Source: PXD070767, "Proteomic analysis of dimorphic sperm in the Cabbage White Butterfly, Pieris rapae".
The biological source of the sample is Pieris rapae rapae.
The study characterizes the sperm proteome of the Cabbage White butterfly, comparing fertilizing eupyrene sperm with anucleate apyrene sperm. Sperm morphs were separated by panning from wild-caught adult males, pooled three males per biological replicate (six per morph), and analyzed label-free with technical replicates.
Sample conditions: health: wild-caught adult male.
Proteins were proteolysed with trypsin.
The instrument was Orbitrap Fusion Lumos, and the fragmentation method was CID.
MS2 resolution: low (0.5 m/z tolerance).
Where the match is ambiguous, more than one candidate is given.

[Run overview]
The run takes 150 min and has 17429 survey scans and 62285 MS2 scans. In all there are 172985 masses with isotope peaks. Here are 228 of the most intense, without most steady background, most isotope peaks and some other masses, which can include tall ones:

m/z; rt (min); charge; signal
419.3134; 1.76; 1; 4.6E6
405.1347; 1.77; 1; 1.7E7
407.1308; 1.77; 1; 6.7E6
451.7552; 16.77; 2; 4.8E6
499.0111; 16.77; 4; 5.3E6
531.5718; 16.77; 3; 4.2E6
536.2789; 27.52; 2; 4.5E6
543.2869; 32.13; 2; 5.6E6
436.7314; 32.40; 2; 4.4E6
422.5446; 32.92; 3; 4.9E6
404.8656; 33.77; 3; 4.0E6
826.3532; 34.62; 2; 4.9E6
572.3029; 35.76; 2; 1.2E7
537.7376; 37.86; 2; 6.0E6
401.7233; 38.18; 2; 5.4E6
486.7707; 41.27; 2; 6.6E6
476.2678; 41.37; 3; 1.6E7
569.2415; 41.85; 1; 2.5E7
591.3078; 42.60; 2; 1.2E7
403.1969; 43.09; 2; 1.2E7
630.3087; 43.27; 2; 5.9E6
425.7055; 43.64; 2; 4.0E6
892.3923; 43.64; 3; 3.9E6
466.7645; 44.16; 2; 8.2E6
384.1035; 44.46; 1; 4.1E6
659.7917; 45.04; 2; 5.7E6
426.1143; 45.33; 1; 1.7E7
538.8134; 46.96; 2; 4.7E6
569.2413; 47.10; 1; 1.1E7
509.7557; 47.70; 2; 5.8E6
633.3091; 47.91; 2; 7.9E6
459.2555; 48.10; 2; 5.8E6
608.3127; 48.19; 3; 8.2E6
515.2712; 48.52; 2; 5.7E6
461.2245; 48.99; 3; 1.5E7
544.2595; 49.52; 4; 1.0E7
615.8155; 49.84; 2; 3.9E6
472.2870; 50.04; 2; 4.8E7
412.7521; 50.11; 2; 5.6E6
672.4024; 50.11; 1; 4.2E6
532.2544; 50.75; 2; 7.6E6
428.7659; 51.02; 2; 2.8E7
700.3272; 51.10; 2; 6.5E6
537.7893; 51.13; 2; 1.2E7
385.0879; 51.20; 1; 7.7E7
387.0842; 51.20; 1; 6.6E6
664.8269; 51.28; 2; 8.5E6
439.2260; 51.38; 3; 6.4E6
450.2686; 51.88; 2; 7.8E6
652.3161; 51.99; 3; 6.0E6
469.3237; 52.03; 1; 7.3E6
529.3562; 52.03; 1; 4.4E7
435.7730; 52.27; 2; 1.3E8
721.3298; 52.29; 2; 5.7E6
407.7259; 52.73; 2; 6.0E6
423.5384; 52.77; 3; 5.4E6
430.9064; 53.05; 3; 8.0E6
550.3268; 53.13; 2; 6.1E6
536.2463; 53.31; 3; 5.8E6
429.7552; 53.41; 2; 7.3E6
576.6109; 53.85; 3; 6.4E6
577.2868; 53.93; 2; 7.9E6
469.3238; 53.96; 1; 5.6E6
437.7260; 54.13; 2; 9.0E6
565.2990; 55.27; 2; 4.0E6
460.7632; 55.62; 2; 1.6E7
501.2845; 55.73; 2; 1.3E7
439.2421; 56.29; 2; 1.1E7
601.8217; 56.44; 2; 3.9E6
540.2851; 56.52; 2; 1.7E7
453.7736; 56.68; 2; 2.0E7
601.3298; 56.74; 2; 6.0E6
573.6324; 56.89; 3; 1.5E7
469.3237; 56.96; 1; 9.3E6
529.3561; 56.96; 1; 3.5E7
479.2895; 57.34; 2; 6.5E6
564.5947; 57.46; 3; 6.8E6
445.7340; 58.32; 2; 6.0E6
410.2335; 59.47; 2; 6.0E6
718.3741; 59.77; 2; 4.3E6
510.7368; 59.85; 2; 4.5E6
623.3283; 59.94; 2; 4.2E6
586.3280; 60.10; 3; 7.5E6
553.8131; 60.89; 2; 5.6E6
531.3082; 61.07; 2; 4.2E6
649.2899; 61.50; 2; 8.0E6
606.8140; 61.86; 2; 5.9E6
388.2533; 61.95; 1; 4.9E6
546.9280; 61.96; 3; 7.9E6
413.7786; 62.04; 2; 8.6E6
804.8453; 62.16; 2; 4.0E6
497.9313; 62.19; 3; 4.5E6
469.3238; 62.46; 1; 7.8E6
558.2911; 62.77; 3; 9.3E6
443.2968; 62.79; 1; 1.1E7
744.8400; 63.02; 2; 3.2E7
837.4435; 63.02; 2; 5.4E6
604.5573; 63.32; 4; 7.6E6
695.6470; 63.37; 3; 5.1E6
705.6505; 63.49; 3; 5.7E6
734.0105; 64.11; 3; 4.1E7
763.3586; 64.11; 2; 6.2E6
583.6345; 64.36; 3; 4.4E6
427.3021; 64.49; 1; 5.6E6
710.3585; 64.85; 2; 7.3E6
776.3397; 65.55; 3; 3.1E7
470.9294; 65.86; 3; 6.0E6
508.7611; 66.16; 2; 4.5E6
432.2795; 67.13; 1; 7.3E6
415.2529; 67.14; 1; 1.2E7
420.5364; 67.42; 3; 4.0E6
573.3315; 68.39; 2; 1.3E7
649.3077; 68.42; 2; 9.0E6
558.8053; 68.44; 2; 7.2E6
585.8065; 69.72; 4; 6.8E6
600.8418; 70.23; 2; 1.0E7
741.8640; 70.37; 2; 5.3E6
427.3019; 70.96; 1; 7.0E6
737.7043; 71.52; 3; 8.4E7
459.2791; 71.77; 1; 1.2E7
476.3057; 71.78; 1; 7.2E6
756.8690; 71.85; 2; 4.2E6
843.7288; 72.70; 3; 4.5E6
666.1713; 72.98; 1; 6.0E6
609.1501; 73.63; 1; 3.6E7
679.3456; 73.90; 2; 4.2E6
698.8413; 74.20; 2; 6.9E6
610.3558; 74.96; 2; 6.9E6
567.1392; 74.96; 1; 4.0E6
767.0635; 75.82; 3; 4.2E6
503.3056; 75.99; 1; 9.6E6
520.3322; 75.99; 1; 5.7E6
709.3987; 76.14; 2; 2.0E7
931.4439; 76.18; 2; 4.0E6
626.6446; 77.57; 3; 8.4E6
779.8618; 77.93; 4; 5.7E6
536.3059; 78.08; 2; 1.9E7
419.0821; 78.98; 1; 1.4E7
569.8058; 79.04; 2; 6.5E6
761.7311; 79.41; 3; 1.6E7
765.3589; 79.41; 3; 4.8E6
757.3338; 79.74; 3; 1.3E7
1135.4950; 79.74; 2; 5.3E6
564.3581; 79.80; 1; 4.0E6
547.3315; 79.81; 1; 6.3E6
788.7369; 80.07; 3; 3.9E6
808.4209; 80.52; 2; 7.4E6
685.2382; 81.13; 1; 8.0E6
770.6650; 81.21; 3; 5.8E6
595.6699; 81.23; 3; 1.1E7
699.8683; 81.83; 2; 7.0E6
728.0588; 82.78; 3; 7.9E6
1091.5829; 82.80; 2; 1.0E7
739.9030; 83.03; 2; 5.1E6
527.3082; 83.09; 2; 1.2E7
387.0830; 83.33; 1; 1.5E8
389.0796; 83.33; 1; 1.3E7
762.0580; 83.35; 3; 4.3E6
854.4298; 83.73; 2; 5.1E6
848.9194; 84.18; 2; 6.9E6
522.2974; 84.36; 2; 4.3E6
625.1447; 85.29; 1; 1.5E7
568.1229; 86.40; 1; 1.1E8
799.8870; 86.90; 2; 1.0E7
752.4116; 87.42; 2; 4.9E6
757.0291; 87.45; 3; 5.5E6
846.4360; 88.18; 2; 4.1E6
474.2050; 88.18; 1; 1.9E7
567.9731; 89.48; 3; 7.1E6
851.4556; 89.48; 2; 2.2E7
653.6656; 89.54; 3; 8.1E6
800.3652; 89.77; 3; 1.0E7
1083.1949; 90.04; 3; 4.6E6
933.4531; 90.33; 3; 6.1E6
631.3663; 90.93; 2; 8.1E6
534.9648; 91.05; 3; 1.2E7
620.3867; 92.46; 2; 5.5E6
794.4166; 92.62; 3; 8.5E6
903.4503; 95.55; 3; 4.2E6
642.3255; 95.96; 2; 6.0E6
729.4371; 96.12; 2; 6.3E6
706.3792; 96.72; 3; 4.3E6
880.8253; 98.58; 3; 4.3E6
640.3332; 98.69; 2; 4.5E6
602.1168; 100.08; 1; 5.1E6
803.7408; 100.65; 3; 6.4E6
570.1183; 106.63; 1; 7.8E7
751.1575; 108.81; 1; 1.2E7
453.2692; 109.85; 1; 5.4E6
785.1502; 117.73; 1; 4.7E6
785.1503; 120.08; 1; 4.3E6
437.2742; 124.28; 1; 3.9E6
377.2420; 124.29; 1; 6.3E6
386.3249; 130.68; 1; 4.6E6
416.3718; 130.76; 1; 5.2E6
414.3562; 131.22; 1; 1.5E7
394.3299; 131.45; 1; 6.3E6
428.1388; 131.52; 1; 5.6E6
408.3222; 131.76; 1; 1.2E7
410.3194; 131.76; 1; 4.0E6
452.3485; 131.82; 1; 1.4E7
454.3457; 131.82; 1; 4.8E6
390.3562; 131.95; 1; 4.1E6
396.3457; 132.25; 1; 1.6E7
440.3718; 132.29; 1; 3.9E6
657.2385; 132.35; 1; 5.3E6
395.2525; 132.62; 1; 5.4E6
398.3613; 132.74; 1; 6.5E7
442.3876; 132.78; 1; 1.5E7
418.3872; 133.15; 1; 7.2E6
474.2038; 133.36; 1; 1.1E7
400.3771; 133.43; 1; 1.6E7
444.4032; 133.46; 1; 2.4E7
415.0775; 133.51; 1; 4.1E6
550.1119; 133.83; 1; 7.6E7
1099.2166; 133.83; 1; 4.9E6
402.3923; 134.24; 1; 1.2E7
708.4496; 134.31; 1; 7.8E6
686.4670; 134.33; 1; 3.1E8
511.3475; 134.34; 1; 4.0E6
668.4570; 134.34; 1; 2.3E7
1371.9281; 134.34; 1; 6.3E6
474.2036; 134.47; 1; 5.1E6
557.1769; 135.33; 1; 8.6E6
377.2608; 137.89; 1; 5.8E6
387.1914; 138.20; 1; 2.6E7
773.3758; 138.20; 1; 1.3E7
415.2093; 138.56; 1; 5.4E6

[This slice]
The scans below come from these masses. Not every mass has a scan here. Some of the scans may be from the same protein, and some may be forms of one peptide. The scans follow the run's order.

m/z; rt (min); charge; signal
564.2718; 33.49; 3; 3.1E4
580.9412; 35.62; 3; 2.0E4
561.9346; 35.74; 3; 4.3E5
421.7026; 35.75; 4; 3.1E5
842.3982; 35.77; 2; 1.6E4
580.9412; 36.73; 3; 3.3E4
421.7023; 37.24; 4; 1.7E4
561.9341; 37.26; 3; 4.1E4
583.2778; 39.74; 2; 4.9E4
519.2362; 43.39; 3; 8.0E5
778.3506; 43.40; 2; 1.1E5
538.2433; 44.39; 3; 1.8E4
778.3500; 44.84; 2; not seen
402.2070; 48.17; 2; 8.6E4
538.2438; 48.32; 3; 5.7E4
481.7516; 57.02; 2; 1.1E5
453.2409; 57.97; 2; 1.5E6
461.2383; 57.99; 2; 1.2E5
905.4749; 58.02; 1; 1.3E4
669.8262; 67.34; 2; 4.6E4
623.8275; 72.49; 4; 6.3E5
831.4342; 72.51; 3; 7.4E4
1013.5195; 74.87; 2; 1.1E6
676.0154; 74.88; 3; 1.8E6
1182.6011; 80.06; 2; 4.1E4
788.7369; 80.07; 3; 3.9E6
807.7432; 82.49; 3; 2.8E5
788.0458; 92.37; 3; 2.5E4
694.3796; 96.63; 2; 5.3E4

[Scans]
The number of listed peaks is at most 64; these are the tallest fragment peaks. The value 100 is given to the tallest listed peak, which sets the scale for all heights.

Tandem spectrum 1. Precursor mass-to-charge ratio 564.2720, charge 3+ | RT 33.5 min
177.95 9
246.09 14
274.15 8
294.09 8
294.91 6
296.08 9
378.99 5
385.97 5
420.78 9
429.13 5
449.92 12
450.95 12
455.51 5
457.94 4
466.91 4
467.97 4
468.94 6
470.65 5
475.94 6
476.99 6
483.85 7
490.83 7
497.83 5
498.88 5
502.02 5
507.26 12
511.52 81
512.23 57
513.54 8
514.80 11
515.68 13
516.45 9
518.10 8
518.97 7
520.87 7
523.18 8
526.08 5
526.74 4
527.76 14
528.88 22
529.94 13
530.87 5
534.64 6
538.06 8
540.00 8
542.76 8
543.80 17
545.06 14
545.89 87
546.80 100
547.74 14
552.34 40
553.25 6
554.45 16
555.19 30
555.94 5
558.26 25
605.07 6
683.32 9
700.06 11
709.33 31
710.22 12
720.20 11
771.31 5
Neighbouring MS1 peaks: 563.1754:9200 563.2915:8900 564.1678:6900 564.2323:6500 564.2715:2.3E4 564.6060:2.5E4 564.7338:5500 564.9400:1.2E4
Proposed sequence: C(+57.02)INKPGTSLDNSEQK (probable, 95%)
Peak annotations:
177.95 9 n/a
246.09 14 a2 or y4++
274.15 8 b2
294.09 8 n/a
294.91 6 n/a
296.08 9 n/a
378.99 5 n/a
385.97 5 n/a
420.78 9 b8-H2O++
429.13 5 n/a
449.92 12 n/a
450.95 12 n/a
455.51 5 n/a
457.94 4 n/a
466.91 4 n/a
467.97 4 n/a
468.94 6 n/a
470.65 5 n/a
475.94 6 n/a
476.99 6 n/a
483.85 7 n/a
490.83 7 n/a
497.83 5 n/a
498.88 5 n/a
502.02 5 n/a
507.26 12 n/a
511.52 81 y9++
512.23 57 n/a
513.54 8 n/a
514.80 11 n/a
515.68 13 n/a
516.45 9 n/a
518.10 8 n/a
518.97 7 n/a
520.87 7 n/a
523.18 8 n/a
526.08 5 n/a
526.74 4 n/a
527.76 14 n/a
528.88 22 n/a
529.94 13 n/a
530.87 5 n/a
534.64 6 n/a
538.06 8 n/a
540.00 8 y10++
542.76 8 n/a
543.80 17 b10++
545.06 14 n/a
545.89 87 n/a
546.80 100 n/a
547.74 14 n/a
552.34 40 n/a
553.25 6 n/a
554.45 16 n/a
555.19 30 n/a
555.94 5 n/a
558.26 25 n/a
605.07 6 n/a
683.32 9 n/a
700.06 11 n/a
709.33 31 n/a
710.22 12 n/a
720.20 11 y6
771.31 5 b7

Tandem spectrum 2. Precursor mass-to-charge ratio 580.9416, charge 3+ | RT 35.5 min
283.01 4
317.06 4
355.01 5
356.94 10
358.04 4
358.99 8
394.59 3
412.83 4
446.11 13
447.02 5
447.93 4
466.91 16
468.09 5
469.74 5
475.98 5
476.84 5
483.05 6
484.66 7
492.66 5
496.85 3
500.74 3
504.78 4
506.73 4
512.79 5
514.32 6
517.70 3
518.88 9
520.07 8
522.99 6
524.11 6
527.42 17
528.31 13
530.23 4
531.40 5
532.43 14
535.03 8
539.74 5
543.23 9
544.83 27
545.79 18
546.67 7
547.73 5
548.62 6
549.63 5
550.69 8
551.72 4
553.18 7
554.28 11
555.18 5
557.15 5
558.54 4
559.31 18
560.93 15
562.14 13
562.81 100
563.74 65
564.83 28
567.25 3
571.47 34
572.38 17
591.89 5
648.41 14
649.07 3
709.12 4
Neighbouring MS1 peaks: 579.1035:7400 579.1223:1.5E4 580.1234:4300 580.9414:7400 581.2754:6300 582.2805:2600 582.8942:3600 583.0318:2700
Proposed sequence: no reliable match

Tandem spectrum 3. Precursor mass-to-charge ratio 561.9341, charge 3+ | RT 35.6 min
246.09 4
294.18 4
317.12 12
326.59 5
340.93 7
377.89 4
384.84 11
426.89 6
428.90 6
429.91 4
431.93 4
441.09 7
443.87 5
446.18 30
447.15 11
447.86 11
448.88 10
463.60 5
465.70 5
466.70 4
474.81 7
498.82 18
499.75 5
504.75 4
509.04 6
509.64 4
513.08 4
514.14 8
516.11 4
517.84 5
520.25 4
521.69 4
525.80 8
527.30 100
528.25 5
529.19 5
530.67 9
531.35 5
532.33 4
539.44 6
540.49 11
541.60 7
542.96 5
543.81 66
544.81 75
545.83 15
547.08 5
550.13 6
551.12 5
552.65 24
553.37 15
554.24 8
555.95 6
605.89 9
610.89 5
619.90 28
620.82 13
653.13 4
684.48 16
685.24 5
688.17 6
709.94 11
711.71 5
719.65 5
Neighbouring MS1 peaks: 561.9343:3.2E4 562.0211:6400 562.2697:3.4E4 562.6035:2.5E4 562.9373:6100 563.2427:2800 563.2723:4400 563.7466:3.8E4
Proposed sequence: KHLGTDGGDDELEAAR (confident, 99%)
Peak annotations:
246.09 4 y2
294.18 4 n/a
317.12 12 y3
326.59 5 n/a
340.93 7 n/a
377.89 4 n/a
384.84 11 n/a
426.89 6 n/a
428.90 6 n/a
429.91 4 n/a
431.93 4 n/a
441.09 7 n/a
443.87 5 n/a
446.18 30 y4
447.15 11 y4 isotope
447.86 11 n/a
448.88 10 n/a
463.60 5 n/a
465.70 5 n/a
466.70 4 n/a
474.81 7 n/a
498.82 18 b10++
499.75 5 n/a
504.75 4 n/a
509.04 6 n/a
509.64 4 n/a
513.08 4 n/a
514.14 8 n/a
516.11 4 n/a
517.84 5 n/a
520.25 4 n/a
521.69 4 n/a
525.80 8 n/a
527.30 100 n/a
528.25 5 n/a
529.19 5 n/a
530.67 9 n/a
531.35 5 n/a
532.33 4 n/a
539.44 6 n/a
540.49 11 n/a
541.60 7 n/a
542.96 5 n/a
543.81 66 n/a
544.81 75 n/a
545.83 15 n/a
547.08 5 n/a
550.13 6 n/a
551.12 5 n/a
552.65 24 n/a
553.37 15 n/a
554.24 8 n/a
555.95 6 n/a
605.89 9 n/a
610.89 5 n/a
619.90 28 b12++
620.82 13 n/a
653.13 4 n/a
684.48 16 b13++
685.24 5 n/a
688.17 6 n/a
709.94 11 y14++
711.71 5 n/a
719.65 5 n/a

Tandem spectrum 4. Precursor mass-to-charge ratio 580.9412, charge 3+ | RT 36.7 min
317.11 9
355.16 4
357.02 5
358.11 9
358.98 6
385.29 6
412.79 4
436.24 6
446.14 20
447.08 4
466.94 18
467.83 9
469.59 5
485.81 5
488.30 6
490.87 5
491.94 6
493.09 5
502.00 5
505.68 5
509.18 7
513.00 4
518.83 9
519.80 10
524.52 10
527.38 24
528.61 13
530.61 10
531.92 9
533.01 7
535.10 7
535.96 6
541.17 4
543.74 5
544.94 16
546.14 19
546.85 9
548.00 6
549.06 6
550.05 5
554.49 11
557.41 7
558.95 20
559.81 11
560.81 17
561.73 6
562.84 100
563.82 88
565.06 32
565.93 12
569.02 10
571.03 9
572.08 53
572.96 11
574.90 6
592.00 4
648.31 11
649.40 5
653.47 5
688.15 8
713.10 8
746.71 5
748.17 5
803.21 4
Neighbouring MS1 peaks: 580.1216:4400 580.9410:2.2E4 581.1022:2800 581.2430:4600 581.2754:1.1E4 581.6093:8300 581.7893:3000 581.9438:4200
Against scan 3, the neutral mass is about 57.02 Da heavier. Shared peaks include scan 3's y3 and y4. Moved by the same mass, divided by the ion's charge: that scan's b10++ to 527.38, b12++ to 648.31.
Proposed sequence: (+57.02)-KHLGTDGGDDELEAAR (possible, 50%)
Peak annotations:
317.11 9 y3
355.16 4 n/a
357.02 5 n/a
358.11 9 n/a
358.98 6 n/a
385.29 6 n/a
412.79 4 n/a
436.24 6 b3
446.14 20 y4
447.08 4 y4 isotope
466.94 18 n/a
467.83 9 n/a
469.59 5 n/a
485.81 5 n/a
488.30 6 n/a
490.87 5 n/a
491.94 6 n/a
493.09 5 n/a
502.00 5 n/a
505.68 5 n/a
509.18 7 n/a
513.00 4 n/a
518.83 9 n/a
519.80 10 n/a
524.52 10 n/a
527.38 24 b10++
528.61 13 n/a
530.61 10 n/a
531.92 9 n/a
533.01 7 n/a
535.10 7 n/a
535.96 6 n/a
541.17 4 n/a
543.74 5 n/a
544.94 16 n/a
546.14 19 n/a
546.85 9 n/a
548.00 6 n/a
549.06 6 n/a
550.05 5 n/a
554.49 11 n/a
557.41 7 n/a
558.95 20 n/a
559.81 11 n/a
560.81 17 n/a
561.73 6 n/a
562.84 100 n/a
563.82 88 n/a
565.06 32 n/a
565.93 12 n/a
569.02 10 n/a
571.03 9 n/a
572.08 53 n/a
572.96 11 n/a
574.90 6 n/a
592.00 4 n/a
648.31 11 b12++
649.40 5 n/a
653.47 5 n/a
688.15 8 y6
713.10 8 n/a
746.71 5 n/a
748.17 5 n/a
803.21 4 y7

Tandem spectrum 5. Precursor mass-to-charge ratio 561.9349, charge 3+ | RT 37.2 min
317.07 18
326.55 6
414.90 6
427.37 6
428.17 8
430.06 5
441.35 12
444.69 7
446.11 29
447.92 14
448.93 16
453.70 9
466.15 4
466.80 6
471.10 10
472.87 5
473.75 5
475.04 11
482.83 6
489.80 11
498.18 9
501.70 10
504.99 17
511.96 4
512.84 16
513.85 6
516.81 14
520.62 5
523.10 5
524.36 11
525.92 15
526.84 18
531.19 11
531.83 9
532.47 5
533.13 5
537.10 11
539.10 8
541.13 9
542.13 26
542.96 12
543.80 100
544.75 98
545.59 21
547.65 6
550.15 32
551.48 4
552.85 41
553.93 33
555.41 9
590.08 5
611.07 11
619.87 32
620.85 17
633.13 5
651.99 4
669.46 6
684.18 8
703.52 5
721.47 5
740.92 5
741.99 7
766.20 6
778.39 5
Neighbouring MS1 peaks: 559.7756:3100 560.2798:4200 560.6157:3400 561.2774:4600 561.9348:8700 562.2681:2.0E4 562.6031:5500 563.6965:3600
The same precursor as scan 3, but 2 min later. Recurring here: that scan's b12++, y3 and y4.
Proposed sequence: KHLGTDGGDDELEAAR (probable, 90%)
Peak annotations:
317.07 18 y3
326.55 6 n/a
414.90 6 n/a
427.37 6 n/a
428.17 8 n/a
430.06 5 n/a
441.35 12 b9++
444.69 7 n/a
446.11 29 y4
447.92 14 n/a
448.93 16 n/a
453.70 9 n/a
466.15 4 n/a
466.80 6 n/a
471.10 10 n/a
472.87 5 n/a
473.75 5 n/a
475.04 11 n/a
482.83 6 n/a
489.80 11 n/a
498.18 9 n/a
501.70 10 n/a
504.99 17 n/a
511.96 4 n/a
512.84 16 n/a
513.85 6 n/a
516.81 14 y10++
520.62 5 n/a
523.10 5 n/a
524.36 11 n/a
525.92 15 n/a
526.84 18 n/a
531.19 11 n/a
531.83 9 n/a
532.47 5 n/a
533.13 5 n/a
537.10 11 n/a
539.10 8 n/a
541.13 9 n/a
542.13 26 n/a
542.96 12 n/a
543.80 100 n/a
544.75 98 n/a
545.59 21 n/a
547.65 6 n/a
550.15 32 n/a
551.48 4 n/a
552.85 41 n/a
553.93 33 n/a
555.41 9 n/a
590.08 5 n/a
611.07 11 n/a
619.87 32 b12++
620.85 17 n/a
633.13 5 n/a
651.99 4 n/a
669.46 6 n/a
684.18 8 n/a
703.52 5 n/a
721.47 5 n/a
740.92 5 n/a
741.99 7 n/a
766.20 6 n/a
778.39 5 y15++

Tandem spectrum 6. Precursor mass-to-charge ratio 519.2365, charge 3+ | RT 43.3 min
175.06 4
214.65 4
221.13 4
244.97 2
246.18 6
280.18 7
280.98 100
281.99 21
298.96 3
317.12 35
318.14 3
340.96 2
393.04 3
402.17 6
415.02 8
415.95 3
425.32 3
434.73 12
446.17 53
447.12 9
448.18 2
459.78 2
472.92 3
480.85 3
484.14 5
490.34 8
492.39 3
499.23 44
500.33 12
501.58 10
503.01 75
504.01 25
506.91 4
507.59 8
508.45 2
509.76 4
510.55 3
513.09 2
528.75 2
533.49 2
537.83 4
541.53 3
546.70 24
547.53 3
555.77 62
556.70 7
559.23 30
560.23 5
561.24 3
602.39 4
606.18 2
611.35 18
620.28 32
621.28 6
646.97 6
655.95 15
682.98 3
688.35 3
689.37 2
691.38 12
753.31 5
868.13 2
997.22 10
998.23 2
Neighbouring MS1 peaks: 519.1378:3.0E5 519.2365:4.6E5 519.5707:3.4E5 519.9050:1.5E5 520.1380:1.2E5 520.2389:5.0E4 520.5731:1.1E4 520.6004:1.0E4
Relative to scan 3, the neutral mass is about 128.09 Da lighter. Shared peaks include scan 3's y2, y3 and y4. Moved by the same mass, divided by the ion's charge: that scan's b10++ to 434.73 (b9++ here), b12++ to 555.77 (b11++ here), b13++ to 620.28 (b12++ here).
Proposed sequence: HLGTDGGDDELEAAR (confident, 99%)
Peak annotations:
175.06 4 y1
214.65 4 n/a
221.13 4 n/a
244.97 2 n/a
246.18 6 y2
280.18 7 n/a
280.98 100 n/a
281.99 21 n/a
298.96 3 n/a
317.12 35 y3
318.14 3 n/a
340.96 2 n/a
393.04 3 n/a
402.17 6 y7++
415.02 8 n/a
415.95 3 n/a
425.32 3 n/a
434.73 12 b9++
446.17 53 y4
447.12 9 y4 isotope
448.18 2 n/a
459.78 2 y8++
472.92 3 n/a
480.85 3 n/a
484.14 5 n/a
490.34 8 n/a
492.39 3 n/a
499.23 44 b10++
500.33 12 n/a
501.58 10 n/a
503.01 75 n/a
504.01 25 n/a
506.91 4 n/a
507.59 8 n/a
508.45 2 n/a
509.76 4 n/a
510.55 3 n/a
513.09 2 n/a
528.75 2 n/a
533.49 2 n/a
537.83 4 n/a
541.53 3 n/a
546.70 24 b11-H2O++
547.53 3 n/a
555.77 62 b11++
556.70 7 n/a
559.23 30 y5
560.23 5 y5 isotope
561.24 3 n/a
602.39 4 n/a
606.18 2 n/a
611.35 18 b12-H2O++
620.28 32 b12++
621.28 6 n/a
646.97 6 n/a
655.95 15 b13++
682.98 3 n/a
688.35 3 y6
689.37 2 n/a
691.38 12 b14++
753.31 5 b8
868.13 2 b9
997.22 10 b10
998.23 2 b10 isotope

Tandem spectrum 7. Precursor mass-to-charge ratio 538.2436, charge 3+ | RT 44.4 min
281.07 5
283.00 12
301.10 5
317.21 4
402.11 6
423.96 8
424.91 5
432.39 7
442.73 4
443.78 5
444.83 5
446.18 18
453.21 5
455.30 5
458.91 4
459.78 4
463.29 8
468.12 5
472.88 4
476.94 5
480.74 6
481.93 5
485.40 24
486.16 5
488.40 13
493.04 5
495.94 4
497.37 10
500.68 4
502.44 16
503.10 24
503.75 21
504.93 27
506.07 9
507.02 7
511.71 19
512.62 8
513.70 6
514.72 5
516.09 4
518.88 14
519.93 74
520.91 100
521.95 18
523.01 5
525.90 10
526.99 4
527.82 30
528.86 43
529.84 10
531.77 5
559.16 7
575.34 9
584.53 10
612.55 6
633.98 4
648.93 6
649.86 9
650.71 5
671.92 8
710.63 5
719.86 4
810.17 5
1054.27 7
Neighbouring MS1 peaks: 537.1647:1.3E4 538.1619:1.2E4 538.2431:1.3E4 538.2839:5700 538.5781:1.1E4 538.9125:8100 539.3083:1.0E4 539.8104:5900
Relative to scan 6, this peptide measures about 57.02 Da heavier. Shared peaks include that scan's y3 and y4. Moved by the same mass, divided by the ion's charge: scan 6's b9++ to 463.29, b10 to 1054.27, b10++ to 527.82, b11++ to 584.53, b12++ to 648.93.
Proposed sequence: (+57.02)-HLGTDGGDDELEAAR (possible, 60%)
Peak annotations:
281.07 5 n/a
283.00 12 n/a
301.10 5 n/a
317.21 4 y3
402.11 6 n/a
423.96 8 n/a
424.91 5 n/a
432.39 7 n/a
442.73 4 n/a
443.78 5 n/a
444.83 5 n/a
446.18 18 y4
453.21 5 n/a
455.30 5 n/a
458.91 4 n/a
459.78 4 n/a
463.29 8 b9++
468.12 5 n/a
472.88 4 n/a
476.94 5 n/a
480.74 6 n/a
481.93 5 n/a
485.40 24 n/a
486.16 5 n/a
488.40 13 y9++
493.04 5 n/a
495.94 4 n/a
497.37 10 n/a
500.68 4 n/a
502.44 16 n/a
503.10 24 n/a
503.75 21 n/a
504.93 27 n/a
506.07 9 n/a
507.02 7 n/a
511.71 19 n/a
512.62 8 n/a
513.70 6 n/a
514.72 5 n/a
516.09 4 n/a
518.88 14 b10-H2O++
519.93 74 n/a
520.91 100 n/a
521.95 18 n/a
523.01 5 n/a
525.90 10 n/a
526.99 4 n/a
527.82 30 b10++
528.86 43 n/a
529.84 10 n/a
531.77 5 n/a
559.16 7 n/a
575.34 9 b11-H2O++
584.53 10 b11++
612.55 6 n/a
633.98 4 n/a
648.93 6 b12++
649.86 9 n/a
650.71 5 n/a
671.92 8 n/a
710.63 5 n/a
719.86 4 b14++
810.17 5 n/a
1054.27 7 b10

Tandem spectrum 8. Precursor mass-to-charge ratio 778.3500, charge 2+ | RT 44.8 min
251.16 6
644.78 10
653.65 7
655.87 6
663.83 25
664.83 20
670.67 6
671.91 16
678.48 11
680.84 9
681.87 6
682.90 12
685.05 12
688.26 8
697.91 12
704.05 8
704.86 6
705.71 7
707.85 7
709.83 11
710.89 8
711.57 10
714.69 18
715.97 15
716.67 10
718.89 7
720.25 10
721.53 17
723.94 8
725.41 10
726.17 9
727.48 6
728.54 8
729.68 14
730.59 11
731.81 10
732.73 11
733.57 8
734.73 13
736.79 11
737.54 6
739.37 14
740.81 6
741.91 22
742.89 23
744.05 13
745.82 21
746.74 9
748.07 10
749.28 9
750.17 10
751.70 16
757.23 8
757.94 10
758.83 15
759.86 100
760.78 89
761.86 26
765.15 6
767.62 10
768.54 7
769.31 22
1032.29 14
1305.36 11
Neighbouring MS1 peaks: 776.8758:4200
Proposed sequence: HLGTDGGDDELEAAR (probable, 90%)
Peak annotations:
251.16 6 b2
644.78 10 n/a
653.65 7 n/a
655.87 6 b13++
663.83 25 n/a
664.83 20 n/a
670.67 6 n/a
671.91 16 n/a
678.48 11 n/a
680.84 9 n/a
681.87 6 n/a
682.90 12 n/a
685.05 12 n/a
688.26 8 y6
697.91 12 n/a
704.05 8 n/a
704.86 6 n/a
705.71 7 n/a
707.85 7 n/a
709.83 11 y14++
710.89 8 n/a
711.57 10 n/a
714.69 18 n/a
715.97 15 n/a
716.67 10 n/a
718.89 7 n/a
720.25 10 n/a
721.53 17 n/a
723.94 8 n/a
725.41 10 n/a
726.17 9 n/a
727.48 6 n/a
728.54 8 n/a
729.68 14 n/a
730.59 11 n/a
731.81 10 n/a
732.73 11 n/a
733.57 8 n/a
734.73 13 n/a
736.79 11 n/a
737.54 6 n/a
739.37 14 n/a
740.81 6 n/a
741.91 22 n/a
742.89 23 n/a
744.05 13 n/a
745.82 21 n/a
746.74 9 n/a
748.07 10 n/a
749.28 9 n/a
750.17 10 n/a
751.70 16 n/a
757.23 8 n/a
757.94 10 n/a
758.83 15 n/a
759.86 100 n/a
760.78 89 n/a
761.86 26 n/a
765.15 6 n/a
767.62 10 n/a
768.54 7 n/a
769.31 22 precursor-H2O++
1032.29 14 y10
1305.36 11 y13

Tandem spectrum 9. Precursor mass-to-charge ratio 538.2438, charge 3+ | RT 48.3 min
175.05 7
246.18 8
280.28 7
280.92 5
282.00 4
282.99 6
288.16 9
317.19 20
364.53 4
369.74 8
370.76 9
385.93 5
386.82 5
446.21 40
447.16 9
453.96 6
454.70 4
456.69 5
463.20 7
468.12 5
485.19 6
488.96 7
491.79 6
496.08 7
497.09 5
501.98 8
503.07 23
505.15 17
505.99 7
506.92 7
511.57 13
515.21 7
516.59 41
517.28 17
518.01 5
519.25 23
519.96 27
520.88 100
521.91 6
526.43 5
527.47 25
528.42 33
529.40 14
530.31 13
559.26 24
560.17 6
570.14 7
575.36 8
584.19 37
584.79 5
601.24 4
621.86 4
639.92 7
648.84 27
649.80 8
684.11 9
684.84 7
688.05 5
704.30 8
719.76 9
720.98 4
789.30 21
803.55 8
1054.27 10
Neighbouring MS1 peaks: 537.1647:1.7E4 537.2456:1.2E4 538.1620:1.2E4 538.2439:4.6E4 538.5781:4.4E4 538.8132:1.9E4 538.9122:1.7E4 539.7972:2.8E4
Against scan 6, this peptide measures about 57.02 Da heavier. Recurring here: that scan's y1, y2, y3, y4 and y5. Moved by the same mass, divided by the ion's charge: scan 6's b9++ to 463.20, b10 to 1054.27, b10++ to 527.47, b11++ to 584.19, b12++ to 648.84.
Proposed sequence: (+57.02)-HLGTDGGDDELEAAR (likely, 70%)
Peak annotations:
175.05 7 y1
246.18 8 y2
280.28 7 n/a
280.92 5 n/a
282.00 4 n/a
282.99 6 n/a
288.16 9 n/a
317.19 20 y3
364.53 4 n/a
369.74 8 n/a
370.76 9 n/a
385.93 5 n/a
386.82 5 n/a
446.21 40 y4
447.16 9 y4 isotope
453.96 6 n/a
454.70 4 n/a
456.69 5 n/a
463.20 7 b9++
468.12 5 n/a
485.19 6 n/a
488.96 7 n/a
491.79 6 n/a
496.08 7 n/a
497.09 5 n/a
501.98 8 n/a
503.07 23 n/a
505.15 17 n/a
505.99 7 n/a
506.92 7 n/a
511.57 13 n/a
515.21 7 n/a
516.59 41 y10++
517.28 17 n/a
518.01 5 n/a
519.25 23 n/a
519.96 27 n/a
520.88 100 n/a
521.91 6 n/a
526.43 5 n/a
527.47 25 b10++
528.42 33 n/a
529.40 14 n/a
530.31 13 n/a
559.26 24 y5
560.17 6 y5 isotope
570.14 7 n/a
575.36 8 n/a
584.19 37 b11++
584.79 5 n/a
601.24 4 n/a
621.86 4 n/a
639.92 7 n/a
648.84 27 b12++
649.80 8 n/a
684.11 9 b13++
684.84 7 n/a
688.05 5 n/a
704.30 8 n/a
719.76 9 b14++
720.98 4 n/a
789.30 21 n/a
803.55 8 y7
1054.27 10 b10

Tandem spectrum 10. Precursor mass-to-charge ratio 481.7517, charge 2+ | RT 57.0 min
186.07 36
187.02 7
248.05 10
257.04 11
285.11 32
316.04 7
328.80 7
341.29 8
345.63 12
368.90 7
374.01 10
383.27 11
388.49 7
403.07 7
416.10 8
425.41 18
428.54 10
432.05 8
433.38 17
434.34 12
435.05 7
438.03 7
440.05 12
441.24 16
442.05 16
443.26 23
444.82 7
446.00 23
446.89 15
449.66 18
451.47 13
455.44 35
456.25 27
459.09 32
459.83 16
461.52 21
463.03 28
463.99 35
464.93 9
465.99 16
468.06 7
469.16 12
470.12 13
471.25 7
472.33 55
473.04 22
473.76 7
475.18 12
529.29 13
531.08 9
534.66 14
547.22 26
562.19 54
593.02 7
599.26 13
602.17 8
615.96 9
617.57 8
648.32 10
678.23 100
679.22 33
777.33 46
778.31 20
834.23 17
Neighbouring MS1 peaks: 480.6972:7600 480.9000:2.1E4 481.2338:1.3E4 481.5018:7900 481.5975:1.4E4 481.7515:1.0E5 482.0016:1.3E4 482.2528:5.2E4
Proposed sequence: (+57.02)-AGVMDALTK (likely, 65%)
Peak annotations:
186.07 36 b2
187.02 7 n/a
248.05 10 y2
257.04 11 a3
285.11 32 b3
316.04 7 n/a
328.80 7 n/a
341.29 8 n/a
345.63 12 n/a
368.90 7 n/a
374.01 10 n/a
383.27 11 n/a
388.49 7 n/a
403.07 7 n/a
416.10 8 b4
425.41 18 n/a
428.54 10 n/a
432.05 8 n/a
433.38 17 n/a
434.34 12 n/a
435.05 7 n/a
438.03 7 n/a
440.05 12 n/a
441.24 16 n/a
442.05 16 n/a
443.26 23 n/a
444.82 7 n/a
446.00 23 n/a
446.89 15 n/a
449.66 18 n/a
451.47 13 n/a
455.44 35 n/a
456.25 27 n/a
459.09 32 n/a
459.83 16 n/a
461.52 21 n/a
463.03 28 n/a
463.99 35 n/a
464.93 9 n/a
465.99 16 n/a
468.06 7 n/a
469.16 12 n/a
470.12 13 n/a
471.25 7 n/a
472.33 55 precursor-H2O++
473.04 22 n/a
473.76 7 n/a
475.18 12 n/a
529.29 13 n/a
531.08 9 b5
534.66 14 n/a
547.22 26 y5
562.19 54 n/a
593.02 7 n/a
599.26 13 n/a
602.17 8 b6
615.96 9 n/a
617.57 8 n/a
648.32 10 n/a
678.23 100 y6
679.22 33 y6 isotope
777.33 46 y7
778.31 20 y7 isotope
834.23 17 y8

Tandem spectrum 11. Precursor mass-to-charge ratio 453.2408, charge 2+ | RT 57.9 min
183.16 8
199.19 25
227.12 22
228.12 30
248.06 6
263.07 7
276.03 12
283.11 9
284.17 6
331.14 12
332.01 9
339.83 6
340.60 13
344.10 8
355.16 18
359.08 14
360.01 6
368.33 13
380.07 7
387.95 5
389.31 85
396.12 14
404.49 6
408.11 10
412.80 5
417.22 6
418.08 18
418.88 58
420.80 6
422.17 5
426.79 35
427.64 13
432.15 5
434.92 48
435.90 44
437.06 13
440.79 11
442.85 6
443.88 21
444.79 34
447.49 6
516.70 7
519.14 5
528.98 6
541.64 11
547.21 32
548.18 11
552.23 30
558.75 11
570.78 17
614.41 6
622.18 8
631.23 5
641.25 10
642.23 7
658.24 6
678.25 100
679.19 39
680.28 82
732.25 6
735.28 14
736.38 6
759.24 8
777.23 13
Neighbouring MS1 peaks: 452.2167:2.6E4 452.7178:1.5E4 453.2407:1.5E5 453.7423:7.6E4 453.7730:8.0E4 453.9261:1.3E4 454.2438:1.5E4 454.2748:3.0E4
Proposed sequence: AGVMDALTK (confident, 99%)
Peak annotations:
183.16 8 n/a
199.19 25 n/a
227.12 22 n/a
228.12 30 b3
248.06 6 y2
263.07 7 n/a
276.03 12 n/a
283.11 9 n/a
284.17 6 n/a
331.14 12 n/a
332.01 9 n/a
339.83 6 n/a
340.60 13 n/a
344.10 8 y3-NH3
355.16 18 n/a
359.08 14 b4
360.01 6 n/a
368.33 13 n/a
380.07 7 n/a
387.95 5 n/a
389.31 85 y7++
396.12 14 n/a
404.49 6 n/a
408.11 10 n/a
412.80 5 n/a
417.22 6 n/a
418.08 18 n/a
418.88 58 n/a
420.80 6 n/a
422.17 5 n/a
426.79 35 n/a
427.64 13 n/a
432.15 5 y4
434.92 48 n/a
435.90 44 n/a
437.06 13 n/a
440.79 11 n/a
442.85 6 n/a
443.88 21 n/a
444.79 34 n/a
447.49 6 n/a
516.70 7 n/a
519.14 5 n/a
528.98 6 n/a
541.64 11 n/a
547.21 32 y5
548.18 11 y5 isotope
552.23 30 n/a
558.75 11 n/a
570.78 17 n/a
614.41 6 n/a
622.18 8 n/a
631.23 5 n/a
641.25 10 n/a
642.23 7 n/a
658.24 6 b7
678.25 100 y6
679.19 39 y6 isotope
680.28 82 n/a
732.25 6 n/a
735.28 14 n/a
736.38 6 n/a
759.24 8 b8
777.23 13 y7

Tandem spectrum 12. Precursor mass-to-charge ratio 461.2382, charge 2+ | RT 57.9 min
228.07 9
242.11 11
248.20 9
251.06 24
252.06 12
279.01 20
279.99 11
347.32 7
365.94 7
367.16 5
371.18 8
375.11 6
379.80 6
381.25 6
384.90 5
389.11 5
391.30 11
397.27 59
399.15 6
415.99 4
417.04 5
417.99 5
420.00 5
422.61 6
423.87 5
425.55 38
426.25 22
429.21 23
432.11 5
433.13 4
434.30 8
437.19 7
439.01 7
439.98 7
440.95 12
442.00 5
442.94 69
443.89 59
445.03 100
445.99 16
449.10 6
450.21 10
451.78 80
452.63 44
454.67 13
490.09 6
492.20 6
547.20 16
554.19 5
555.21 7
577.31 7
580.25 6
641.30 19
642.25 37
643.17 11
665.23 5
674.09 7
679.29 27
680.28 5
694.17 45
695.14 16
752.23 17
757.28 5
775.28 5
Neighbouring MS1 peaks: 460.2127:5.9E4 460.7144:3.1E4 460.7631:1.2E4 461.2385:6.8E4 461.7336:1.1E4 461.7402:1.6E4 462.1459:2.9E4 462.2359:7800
Against scan 11, the neutral mass is about 15.99 Da heavier. The peaks in common include that scan's b3, y2 and y5. Moved by the same mass, divided by the ion's charge: scan 11's b4 to 375.11, y6 to 694.17, y7++ to 397.27.
Proposed sequence: AGVM(+15.99)DALTK (confident, 99%)
Peak annotations:
228.07 9 b3
242.11 11 n/a
248.20 9 y2
251.06 24 n/a
252.06 12 n/a
279.01 20 n/a
279.99 11 n/a
347.32 7 n/a
365.94 7 n/a
367.16 5 n/a
371.18 8 n/a
375.11 6 b4
379.80 6 n/a
381.25 6 n/a
384.90 5 n/a
389.11 5 n/a
391.30 11 n/a
397.27 59 y7++
399.15 6 n/a
415.99 4 n/a
417.04 5 n/a
417.99 5 n/a
420.00 5 n/a
422.61 6 n/a
423.87 5 n/a
425.55 38 y8++
426.25 22 n/a
429.21 23 n/a
432.11 5 n/a
433.13 4 n/a
434.30 8 n/a
437.19 7 n/a
439.01 7 n/a
439.98 7 n/a
440.95 12 n/a
442.00 5 n/a
442.94 69 n/a
443.89 59 n/a
445.03 100 n/a
445.99 16 n/a
449.10 6 n/a
450.21 10 n/a
451.78 80 precursor-H2O++
452.63 44 n/a
454.67 13 n/a
490.09 6 b5
492.20 6 n/a
547.20 16 y5
554.19 5 n/a
555.21 7 n/a
577.31 7 n/a
580.25 6 n/a
641.30 19 n/a
642.25 37 n/a
643.17 11 n/a
665.23 5 n/a
674.09 7 n/a
679.29 27 n/a
680.28 5 n/a
694.17 45 y6
695.14 16 y6 isotope
752.23 17 n/a
757.28 5 b8-H2O
775.28 5 n/a

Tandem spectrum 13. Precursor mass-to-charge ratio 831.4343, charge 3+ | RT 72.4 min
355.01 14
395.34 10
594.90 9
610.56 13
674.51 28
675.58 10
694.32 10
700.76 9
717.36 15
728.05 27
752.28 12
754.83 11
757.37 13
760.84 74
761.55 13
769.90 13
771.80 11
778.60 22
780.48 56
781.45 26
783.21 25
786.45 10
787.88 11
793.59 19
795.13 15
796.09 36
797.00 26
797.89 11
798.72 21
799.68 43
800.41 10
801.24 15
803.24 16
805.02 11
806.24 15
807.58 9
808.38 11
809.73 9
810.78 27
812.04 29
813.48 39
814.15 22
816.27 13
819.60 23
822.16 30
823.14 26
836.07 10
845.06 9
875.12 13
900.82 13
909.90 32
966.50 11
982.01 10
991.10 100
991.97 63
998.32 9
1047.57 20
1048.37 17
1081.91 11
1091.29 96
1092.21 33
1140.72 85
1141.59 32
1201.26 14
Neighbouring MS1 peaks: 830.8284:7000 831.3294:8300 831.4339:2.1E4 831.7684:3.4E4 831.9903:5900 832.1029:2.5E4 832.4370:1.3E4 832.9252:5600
Proposed sequence: VLVSLYEEPDKPEDALEYVRK (confident, 99%)
Peak annotations:
355.01 14 n/a
395.34 10 n/a
594.90 9 n/a
610.56 13 y10++
674.51 28 y11++
675.58 10 n/a
694.32 10 y5
700.76 9 n/a
717.36 15 n/a
728.05 27 n/a
752.28 12 n/a
754.83 11 n/a
757.37 13 n/a
760.84 74 y19+++
761.55 13 n/a
769.90 13 n/a
771.80 11 n/a
778.60 22 n/a
780.48 56 y13++
781.45 26 n/a
783.21 25 n/a
786.45 10 b7-H2O
787.88 11 n/a
793.59 19 n/a
795.13 15 n/a
796.09 36 n/a
797.00 26 n/a
797.89 11 n/a
798.72 21 n/a
799.68 43 n/a
800.41 10 n/a
801.24 15 n/a
803.24 16 n/a
805.02 11 n/a
806.24 15 n/a
807.58 9 y6
808.38 11 n/a
809.73 9 n/a
810.78 27 n/a
812.04 29 n/a
813.48 39 n/a
814.15 22 n/a
816.27 13 n/a
819.60 23 n/a
822.16 30 n/a
823.14 26 n/a
836.07 10 n/a
845.06 9 y14++
875.12 13 n/a
900.82 13 n/a
909.90 32 y15++
966.50 11 n/a
982.01 10 n/a
991.10 100 y16++
991.97 63 n/a
998.32 9 n/a
1047.57 20 y17++
1048.37 17 n/a
1081.91 11 n/a
1091.29 96 y18++
1092.21 33 n/a
1140.72 85 y19++
1141.59 32 n/a
1201.26 14 n/a

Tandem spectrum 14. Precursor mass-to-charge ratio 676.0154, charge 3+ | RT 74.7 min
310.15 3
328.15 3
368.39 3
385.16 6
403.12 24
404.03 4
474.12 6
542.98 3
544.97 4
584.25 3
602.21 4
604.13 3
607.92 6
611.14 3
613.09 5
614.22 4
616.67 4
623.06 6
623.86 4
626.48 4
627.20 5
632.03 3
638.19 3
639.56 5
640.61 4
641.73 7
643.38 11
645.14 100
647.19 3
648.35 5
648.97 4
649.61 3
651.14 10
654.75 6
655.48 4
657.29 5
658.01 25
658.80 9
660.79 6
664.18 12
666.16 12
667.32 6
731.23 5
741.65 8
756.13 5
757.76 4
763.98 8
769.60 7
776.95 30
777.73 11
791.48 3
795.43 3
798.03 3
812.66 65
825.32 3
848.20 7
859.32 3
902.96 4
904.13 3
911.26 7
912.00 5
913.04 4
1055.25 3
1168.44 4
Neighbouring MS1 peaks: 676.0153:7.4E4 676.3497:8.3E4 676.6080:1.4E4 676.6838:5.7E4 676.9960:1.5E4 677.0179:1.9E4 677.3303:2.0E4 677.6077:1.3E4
Proposed sequence: IAELEAENALLKGEAAPTEG (probable, 90%)
Peak annotations:
310.15 3 n/a
328.15 3 n/a
368.39 3 n/a
385.16 6 y4-H2O
403.12 24 y4
404.03 4 y4 isotope
474.12 6 y5
542.98 3 n/a
544.97 4 n/a
584.25 3 n/a
602.21 4 n/a
604.13 3 n/a
607.92 6 n/a
611.14 3 n/a
613.09 5 n/a
614.22 4 n/a
616.67 4 n/a
623.06 6 n/a
623.86 4 n/a
626.48 4 n/a
627.20 5 n/a
632.03 3 n/a
638.19 3 n/a
639.56 5 n/a
640.61 4 n/a
641.73 7 n/a
643.38 11 n/a
645.14 100 n/a
647.19 3 n/a
648.35 5 b12++
648.97 4 n/a
649.61 3 n/a
651.14 10 n/a
654.75 6 n/a
655.48 4 n/a
657.29 5 n/a
658.01 25 n/a
658.80 9 n/a
660.79 6 n/a
664.18 12 n/a
666.16 12 n/a
667.32 6 n/a
731.23 5 y8
741.65 8 n/a
756.13 5 n/a
757.76 4 n/a
763.98 8 n/a
769.60 7 n/a
776.95 30 b15++
777.73 11 n/a
791.48 3 n/a
795.43 3 n/a
798.03 3 n/a
812.66 65 b16++
825.32 3 n/a
848.20 7 n/a
859.32 3 y9
902.96 4 n/a
904.13 3 n/a
911.26 7 n/a
912.00 5 n/a
913.04 4 n/a
1055.25 3 n/a
1168.44 4 n/a

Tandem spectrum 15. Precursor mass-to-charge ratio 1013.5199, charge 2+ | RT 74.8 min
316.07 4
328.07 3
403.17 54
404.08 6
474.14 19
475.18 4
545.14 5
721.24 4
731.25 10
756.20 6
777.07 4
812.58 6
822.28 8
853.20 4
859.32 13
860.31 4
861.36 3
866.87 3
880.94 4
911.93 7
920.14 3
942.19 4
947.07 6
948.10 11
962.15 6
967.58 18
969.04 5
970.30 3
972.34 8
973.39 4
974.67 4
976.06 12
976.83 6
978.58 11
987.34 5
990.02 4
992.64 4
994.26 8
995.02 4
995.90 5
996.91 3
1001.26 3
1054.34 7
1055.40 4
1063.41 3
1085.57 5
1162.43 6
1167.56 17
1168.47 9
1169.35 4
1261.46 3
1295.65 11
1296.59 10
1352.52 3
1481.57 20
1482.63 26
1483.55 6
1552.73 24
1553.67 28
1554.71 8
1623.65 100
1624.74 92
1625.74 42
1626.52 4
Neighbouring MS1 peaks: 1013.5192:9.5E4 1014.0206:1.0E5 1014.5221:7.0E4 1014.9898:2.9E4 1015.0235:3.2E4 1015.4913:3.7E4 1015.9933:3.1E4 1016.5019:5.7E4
The same neutral mass as scan 14, in a different charge state and at about the same time. Recurring here: scan 14's y4, y5, y8 and y9.
Proposed sequence: IAELEAENALLKGEAAPTEG (confident, 99%)
Peak annotations:
316.07 4 n/a
328.07 3 n/a
403.17 54 y4
404.08 6 y4 isotope
474.14 19 y5
475.18 4 y5 isotope
545.14 5 y6
721.24 4 n/a
731.25 10 y8
756.20 6 b7
777.07 4 n/a
812.58 6 n/a
822.28 8 n/a
853.20 4 b8-NH3
859.32 13 y9
860.31 4 y9 isotope
861.36 3 n/a
866.87 3 n/a
880.94 4 n/a
911.93 7 n/a
920.14 3 n/a
942.19 4 n/a
947.07 6 n/a
948.10 11 y19-H2O++
962.15 6 n/a
967.58 18 n/a
969.04 5 n/a
970.30 3 n/a
972.34 8 y10
973.39 4 y10 isotope
974.67 4 n/a
976.06 12 b19++
976.83 6 n/a
978.58 11 n/a
987.34 5 n/a
990.02 4 n/a
992.64 4 n/a
994.26 8 n/a
995.02 4 n/a
995.90 5 n/a
996.91 3 n/a
1001.26 3 n/a
1054.34 7 b10
1055.40 4 b10 isotope
1063.41 3 n/a
1085.57 5 y11
1162.43 6 n/a
1167.56 17 b11
1168.47 9 b11 isotope
1169.35 4 n/a
1261.46 3 n/a
1295.65 11 b12
1296.59 10 b12 isotope
1352.52 3 b13
1481.57 20 b14
1482.63 26 n/a
1483.55 6 n/a
1552.73 24 b15
1553.67 28 b15 isotope
1554.71 8 n/a
1623.65 100 b16
1624.74 92 b16 isotope
1625.74 42 n/a
1626.52 4 n/a

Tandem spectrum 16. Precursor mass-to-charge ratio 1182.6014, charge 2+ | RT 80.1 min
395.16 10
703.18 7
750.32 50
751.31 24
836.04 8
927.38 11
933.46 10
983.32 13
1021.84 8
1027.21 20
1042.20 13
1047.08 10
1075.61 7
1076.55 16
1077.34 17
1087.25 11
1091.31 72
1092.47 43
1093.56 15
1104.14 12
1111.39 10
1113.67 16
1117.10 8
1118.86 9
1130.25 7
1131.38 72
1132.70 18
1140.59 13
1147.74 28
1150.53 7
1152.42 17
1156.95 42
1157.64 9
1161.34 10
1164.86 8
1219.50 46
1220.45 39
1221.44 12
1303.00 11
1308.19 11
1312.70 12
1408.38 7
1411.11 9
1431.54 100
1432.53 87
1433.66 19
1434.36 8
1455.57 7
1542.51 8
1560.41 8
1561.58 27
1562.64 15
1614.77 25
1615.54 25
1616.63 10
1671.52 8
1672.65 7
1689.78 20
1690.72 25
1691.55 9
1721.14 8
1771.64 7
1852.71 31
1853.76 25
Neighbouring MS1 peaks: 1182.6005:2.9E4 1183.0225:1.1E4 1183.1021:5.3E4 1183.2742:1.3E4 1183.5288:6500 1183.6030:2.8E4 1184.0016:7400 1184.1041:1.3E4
Relative to scan 13, this peptide measures about 128.09 Da lighter. Moved by the same mass, divided by the ion's charge: that scan's y17++ to 983.32 (y16++ here), y18++ to 1027.21 (y17++ here), y19++ to 1076.55 (y18++ here).
Proposed sequence: VLVSLYEEPDKPEDALEYVR (confident, 99%)
Peak annotations:
395.16 10 n/a
703.18 7 n/a
750.32 50 y6
751.31 24 y6 isotope
836.04 8 n/a
927.38 11 n/a
933.46 10 b8
983.32 13 y16++
1021.84 8 n/a
1027.21 20 y17++
1042.20 13 n/a
1047.08 10 n/a
1075.61 7 n/a
1076.55 16 y18++
1077.34 17 n/a
1087.25 11 n/a
1091.31 72 y9
1092.47 43 y9 isotope
1093.56 15 n/a
1104.14 12 n/a
1111.39 10 n/a
1113.67 16 n/a
1117.10 8 n/a
1118.86 9 n/a
1130.25 7 n/a
1131.38 72 n/a
1132.70 18 n/a
1140.59 13 n/a
1147.74 28 n/a
1150.53 7 n/a
1152.42 17 n/a
1156.95 42 n/a
1157.64 9 n/a
1161.34 10 n/a
1164.86 8 n/a
1219.50 46 y10
1220.45 39 y10 isotope
1221.44 12 n/a
1303.00 11 n/a
1308.19 11 n/a
1312.70 12 n/a
1408.38 7 n/a
1411.11 9 n/a
1431.54 100 y12
1432.53 87 y12 isotope
1433.66 19 n/a
1434.36 8 n/a
1455.57 7 n/a
1542.51 8 y13-H2O
1560.41 8 y13
1561.58 27 n/a
1562.64 15 n/a
1614.77 25 b14
1615.54 25 n/a
1616.63 10 n/a
1671.52 8 y14-H2O
1672.65 7 n/a
1689.78 20 y14
1690.72 25 y14 isotope
1691.55 9 n/a
1721.14 8 n/a
1771.64 7 n/a
1852.71 31 y15
1853.76 25 y15 isotope

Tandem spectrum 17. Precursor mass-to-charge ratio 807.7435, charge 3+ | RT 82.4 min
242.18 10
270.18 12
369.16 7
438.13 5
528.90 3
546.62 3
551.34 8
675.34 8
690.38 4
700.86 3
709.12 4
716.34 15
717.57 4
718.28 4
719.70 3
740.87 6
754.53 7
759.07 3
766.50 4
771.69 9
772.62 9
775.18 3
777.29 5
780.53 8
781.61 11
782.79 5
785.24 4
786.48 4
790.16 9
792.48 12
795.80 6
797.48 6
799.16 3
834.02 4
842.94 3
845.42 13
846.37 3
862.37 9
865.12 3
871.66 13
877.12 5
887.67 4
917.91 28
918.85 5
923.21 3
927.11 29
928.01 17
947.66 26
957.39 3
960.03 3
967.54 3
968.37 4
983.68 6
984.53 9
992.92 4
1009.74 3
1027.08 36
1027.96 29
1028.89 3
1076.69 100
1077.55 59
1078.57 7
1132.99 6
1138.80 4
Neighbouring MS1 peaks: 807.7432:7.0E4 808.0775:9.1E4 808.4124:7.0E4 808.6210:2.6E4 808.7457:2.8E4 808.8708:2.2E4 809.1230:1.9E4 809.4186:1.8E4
Compared with scan 16, the neutral mass is about 57.02 Da heavier. Recurring here: that scan's y16++, y17++ and y18++.
Proposed sequence: (+57.02)-VLVSLYEEPDKPEDALEYVR (likely, 80%)
Peak annotations:
242.18 10 a2
270.18 12 b2
369.16 7 b3
438.13 5 n/a
528.90 3 n/a
546.62 3 n/a
551.34 8 b5-H2O
675.34 8 n/a
690.38 4 n/a
700.86 3 n/a
709.12 4 n/a
716.34 15 y12++
717.57 4 n/a
718.28 4 n/a
719.70 3 n/a
740.87 6 n/a
754.53 7 n/a
759.07 3 n/a
766.50 4 n/a
771.69 9 n/a
772.62 9 n/a
775.18 3 n/a
777.29 5 n/a
780.53 8 n/a
781.61 11 n/a
782.79 5 n/a
785.24 4 n/a
786.48 4 n/a
790.16 9 n/a
792.48 12 n/a
795.80 6 n/a
797.48 6 n/a
799.16 3 n/a
834.02 4 n/a
842.94 3 n/a
845.42 13 y14++
846.37 3 n/a
862.37 9 n/a
865.12 3 n/a
871.66 13 n/a
877.12 5 n/a
887.67 4 n/a
917.91 28 y15-H2O++
918.85 5 n/a
923.21 3 n/a
927.11 29 y15++
928.01 17 n/a
947.66 26 n/a
957.39 3 n/a
960.03 3 n/a
967.54 3 n/a
968.37 4 n/a
983.68 6 y16++
984.53 9 n/a
992.92 4 n/a
1009.74 3 n/a
1027.08 36 y17++
1027.96 29 n/a
1028.89 3 n/a
1076.69 100 y18++
1077.55 59 n/a
1078.57 7 n/a
1132.99 6 y19++
1138.80 4 n/a

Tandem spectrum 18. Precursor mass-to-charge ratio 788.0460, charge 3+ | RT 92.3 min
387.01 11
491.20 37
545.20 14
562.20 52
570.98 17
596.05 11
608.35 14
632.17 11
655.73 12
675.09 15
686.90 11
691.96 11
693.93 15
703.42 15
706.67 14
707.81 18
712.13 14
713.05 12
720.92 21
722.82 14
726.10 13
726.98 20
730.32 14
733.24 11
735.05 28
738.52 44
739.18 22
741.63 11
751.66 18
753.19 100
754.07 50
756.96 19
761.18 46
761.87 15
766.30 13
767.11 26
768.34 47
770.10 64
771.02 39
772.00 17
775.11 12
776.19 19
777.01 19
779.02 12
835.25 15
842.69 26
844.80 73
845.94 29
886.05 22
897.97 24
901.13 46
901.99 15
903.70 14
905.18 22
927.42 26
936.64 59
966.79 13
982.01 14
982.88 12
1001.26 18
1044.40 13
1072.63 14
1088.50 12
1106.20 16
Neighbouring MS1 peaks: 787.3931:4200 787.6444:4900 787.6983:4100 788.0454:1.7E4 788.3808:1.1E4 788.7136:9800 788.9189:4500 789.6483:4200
Proposed sequence: SLGC(+57.02)C(+57.02)PTEAEIQEVILATENK (probable, 90%)
Peak annotations:
387.01 11 n/a
491.20 37 y4
545.20 14 n/a
562.20 52 y5
570.98 17 n/a
596.05 11 n/a
608.35 14 n/a
632.17 11 n/a
655.73 12 n/a
675.09 15 b6 or y6
686.90 11 n/a
691.96 11 n/a
693.93 15 y12++
703.42 15 n/a
706.67 14 n/a
707.81 18 n/a
712.13 14 n/a
713.05 12 n/a
720.92 21 n/a
722.82 14 n/a
726.10 13 n/a
726.98 20 n/a
730.32 14 n/a
733.24 11 n/a
735.05 28 n/a
738.52 44 b13++
739.18 22 n/a
741.63 11 n/a
751.66 18 n/a
753.19 100 n/a
754.07 50 n/a
756.96 19 n/a
761.18 46 n/a
761.87 15 n/a
766.30 13 n/a
767.11 26 n/a
768.34 47 n/a
770.10 64 n/a
771.02 39 n/a
772.00 17 n/a
775.11 12 n/a
776.19 19 b7
777.01 19 n/a
779.02 12 n/a
835.25 15 n/a
842.69 26 n/a
844.80 73 y15++ or b15++
845.94 29 n/a
886.05 22 n/a
897.97 24 n/a
901.13 46 b16++
901.99 15 n/a
903.70 14 n/a
905.18 22 b8
927.42 26 n/a
936.64 59 b17++
966.79 13 n/a
982.01 14 n/a
982.88 12 n/a
1001.26 18 n/a
1044.40 13 n/a
1072.63 14 n/a
1088.50 12 n/a
1106.20 16 n/a

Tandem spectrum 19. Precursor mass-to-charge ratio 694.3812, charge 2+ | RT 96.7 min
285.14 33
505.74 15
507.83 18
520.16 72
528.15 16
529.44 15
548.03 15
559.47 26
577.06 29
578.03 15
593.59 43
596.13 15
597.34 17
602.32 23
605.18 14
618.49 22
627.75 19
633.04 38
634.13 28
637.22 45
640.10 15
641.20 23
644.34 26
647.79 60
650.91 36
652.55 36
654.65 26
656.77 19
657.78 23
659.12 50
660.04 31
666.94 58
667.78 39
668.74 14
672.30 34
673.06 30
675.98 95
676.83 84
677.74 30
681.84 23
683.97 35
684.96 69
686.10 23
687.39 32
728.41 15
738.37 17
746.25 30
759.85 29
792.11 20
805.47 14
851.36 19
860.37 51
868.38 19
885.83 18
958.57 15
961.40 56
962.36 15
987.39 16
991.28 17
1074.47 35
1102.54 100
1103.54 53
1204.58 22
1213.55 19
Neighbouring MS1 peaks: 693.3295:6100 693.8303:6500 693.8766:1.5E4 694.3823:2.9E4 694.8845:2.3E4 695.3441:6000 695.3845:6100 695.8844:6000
Proposed sequence: AIEITNLIDMVR (confident, 99%)
Peak annotations:
285.14 33 n/a
505.74 15 n/a
507.83 18 n/a
520.16 72 y4
528.15 16 b5
529.44 15 n/a
548.03 15 n/a
559.47 26 n/a
577.06 29 n/a
578.03 15 n/a
593.59 43 n/a
596.13 15 n/a
597.34 17 n/a
602.32 23 y10++
605.18 14 n/a
618.49 22 n/a
627.75 19 n/a
633.04 38 n/a
634.13 28 n/a
637.22 45 n/a
640.10 15 n/a
641.20 23 n/a
644.34 26 n/a
647.79 60 n/a
650.91 36 n/a
652.55 36 n/a
654.65 26 n/a
656.77 19 n/a
657.78 23 n/a
659.12 50 n/a
660.04 31 n/a
666.94 58 n/a
667.78 39 n/a
668.74 14 n/a
672.30 34 n/a
673.06 30 n/a
675.98 95 n/a
676.83 84 n/a
677.74 30 n/a
681.84 23 n/a
683.97 35 n/a
684.96 69 precursor-H2O++
686.10 23 n/a
687.39 32 n/a
728.41 15 n/a
738.37 17 b7-NH3
746.25 30 y6
759.85 29 n/a
792.11 20 n/a
805.47 14 n/a
851.36 19 b8-NH3
860.37 51 y7
868.38 19 b8
885.83 18 n/a
958.57 15 n/a
961.40 56 y8
962.36 15 y8 isotope
987.39 16 n/a
991.28 17 n/a
1074.47 35 y9
1102.54 100 n/a
1103.54 53 n/a
1204.58 22 n/a
1213.55 19 b11

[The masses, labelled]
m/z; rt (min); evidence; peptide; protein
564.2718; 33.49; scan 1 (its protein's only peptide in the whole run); C(+57.02)INKPGTSLDNSEQK; Mitochondrial import inner membrane translocase subunit (A0A9P0T2K3) (rests on one peptide)
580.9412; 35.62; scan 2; unknown; -
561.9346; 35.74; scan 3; KHLGTDGGDDELEAAR; c-Myc-binding protein (A0A9P0TSI7)
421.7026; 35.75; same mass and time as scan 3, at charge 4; KHLGTDGGDDELEAAR; c-Myc-binding protein (A0A9P0TSI7)
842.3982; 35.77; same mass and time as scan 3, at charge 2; KHLGTDGGDDELEAAR; c-Myc-binding protein (A0A9P0TSI7)
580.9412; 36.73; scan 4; (+57.02)-KHLGTDGGDDELEAAR (uncertain); c-Myc-binding protein (A0A9P0TSI7), if the peptide is right
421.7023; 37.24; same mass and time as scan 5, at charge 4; KHLGTDGGDDELEAAR; c-Myc-binding protein (A0A9P0TSI7)
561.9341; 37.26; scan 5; KHLGTDGGDDELEAAR; c-Myc-binding protein (A0A9P0TSI7)
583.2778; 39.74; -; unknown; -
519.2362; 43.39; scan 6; HLGTDGGDDELEAAR; c-Myc-binding protein (A0A9P0TSI7)
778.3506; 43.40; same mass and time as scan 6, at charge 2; HLGTDGGDDELEAAR; c-Myc-binding protein (A0A9P0TSI7)
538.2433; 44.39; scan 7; (+57.02)-HLGTDGGDDELEAAR (uncertain); c-Myc-binding protein (A0A9P0TSI7), if the peptide is right
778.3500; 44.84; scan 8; HLGTDGGDDELEAAR; c-Myc-binding protein (A0A9P0TSI7)
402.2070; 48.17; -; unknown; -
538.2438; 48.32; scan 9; (+57.02)-HLGTDGGDDELEAAR (uncertain); c-Myc-binding protein (A0A9P0TSI7), if the peptide is right
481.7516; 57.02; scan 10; (+57.02)-AGVMDALTK (uncertain); c-Myc-binding protein (A0A9P0TSI7), if the peptide is right
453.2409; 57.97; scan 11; AGVMDALTK; c-Myc-binding protein (A0A9P0TSI7)
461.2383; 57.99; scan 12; AGVM(+15.99)DALTK; c-Myc-binding protein (A0A9P0TSI7)
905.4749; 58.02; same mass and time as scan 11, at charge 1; AGVMDALTK; c-Myc-binding protein (A0A9P0TSI7)
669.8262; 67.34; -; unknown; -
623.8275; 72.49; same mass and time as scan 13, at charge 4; VLVSLYEEPDKPEDALEYVRK; c-Myc-binding protein (A0A9P0TSI7)
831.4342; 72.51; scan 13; VLVSLYEEPDKPEDALEYVRK; c-Myc-binding protein (A0A9P0TSI7)
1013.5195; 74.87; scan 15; IAELEAENALLKGEAAPTEG; c-Myc-binding protein (A0A9P0TSI7)
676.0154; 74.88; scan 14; IAELEAENALLKGEAAPTEG; c-Myc-binding protein (A0A9P0TSI7)
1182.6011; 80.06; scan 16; VLVSLYEEPDKPEDALEYVR; c-Myc-binding protein (A0A9P0TSI7)
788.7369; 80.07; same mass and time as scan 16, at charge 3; VLVSLYEEPDKPEDALEYVR; c-Myc-binding protein (A0A9P0TSI7)
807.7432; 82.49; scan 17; (+57.02)-VLVSLYEEPDKPEDALEYVR (uncertain); c-Myc-binding protein (A0A9P0TSI7), if the peptide is right
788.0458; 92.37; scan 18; SLGC(+57.02)C(+57.02)PTEAEIQEVILATENK; EF-hand domain-containing protein (A0A9P0XG59)
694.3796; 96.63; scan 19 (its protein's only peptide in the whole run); AIEITNLIDMVR; Uncharacterized protein (A0A821XIH1) (rests on one peptide)

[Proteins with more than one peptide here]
- Scans 3, 5, 6, 8, 11, 12, 13, 14, 15 and 16: 6 peptides of c-Myc-binding protein (PIBRA_LOCUS10283, A0A9P0TSI7, Pieris brassicae). These scans cover residues 21-65 and 68-87 of its 87 residues. Scans 4, 7, 9, 10 and 17 may belong here too.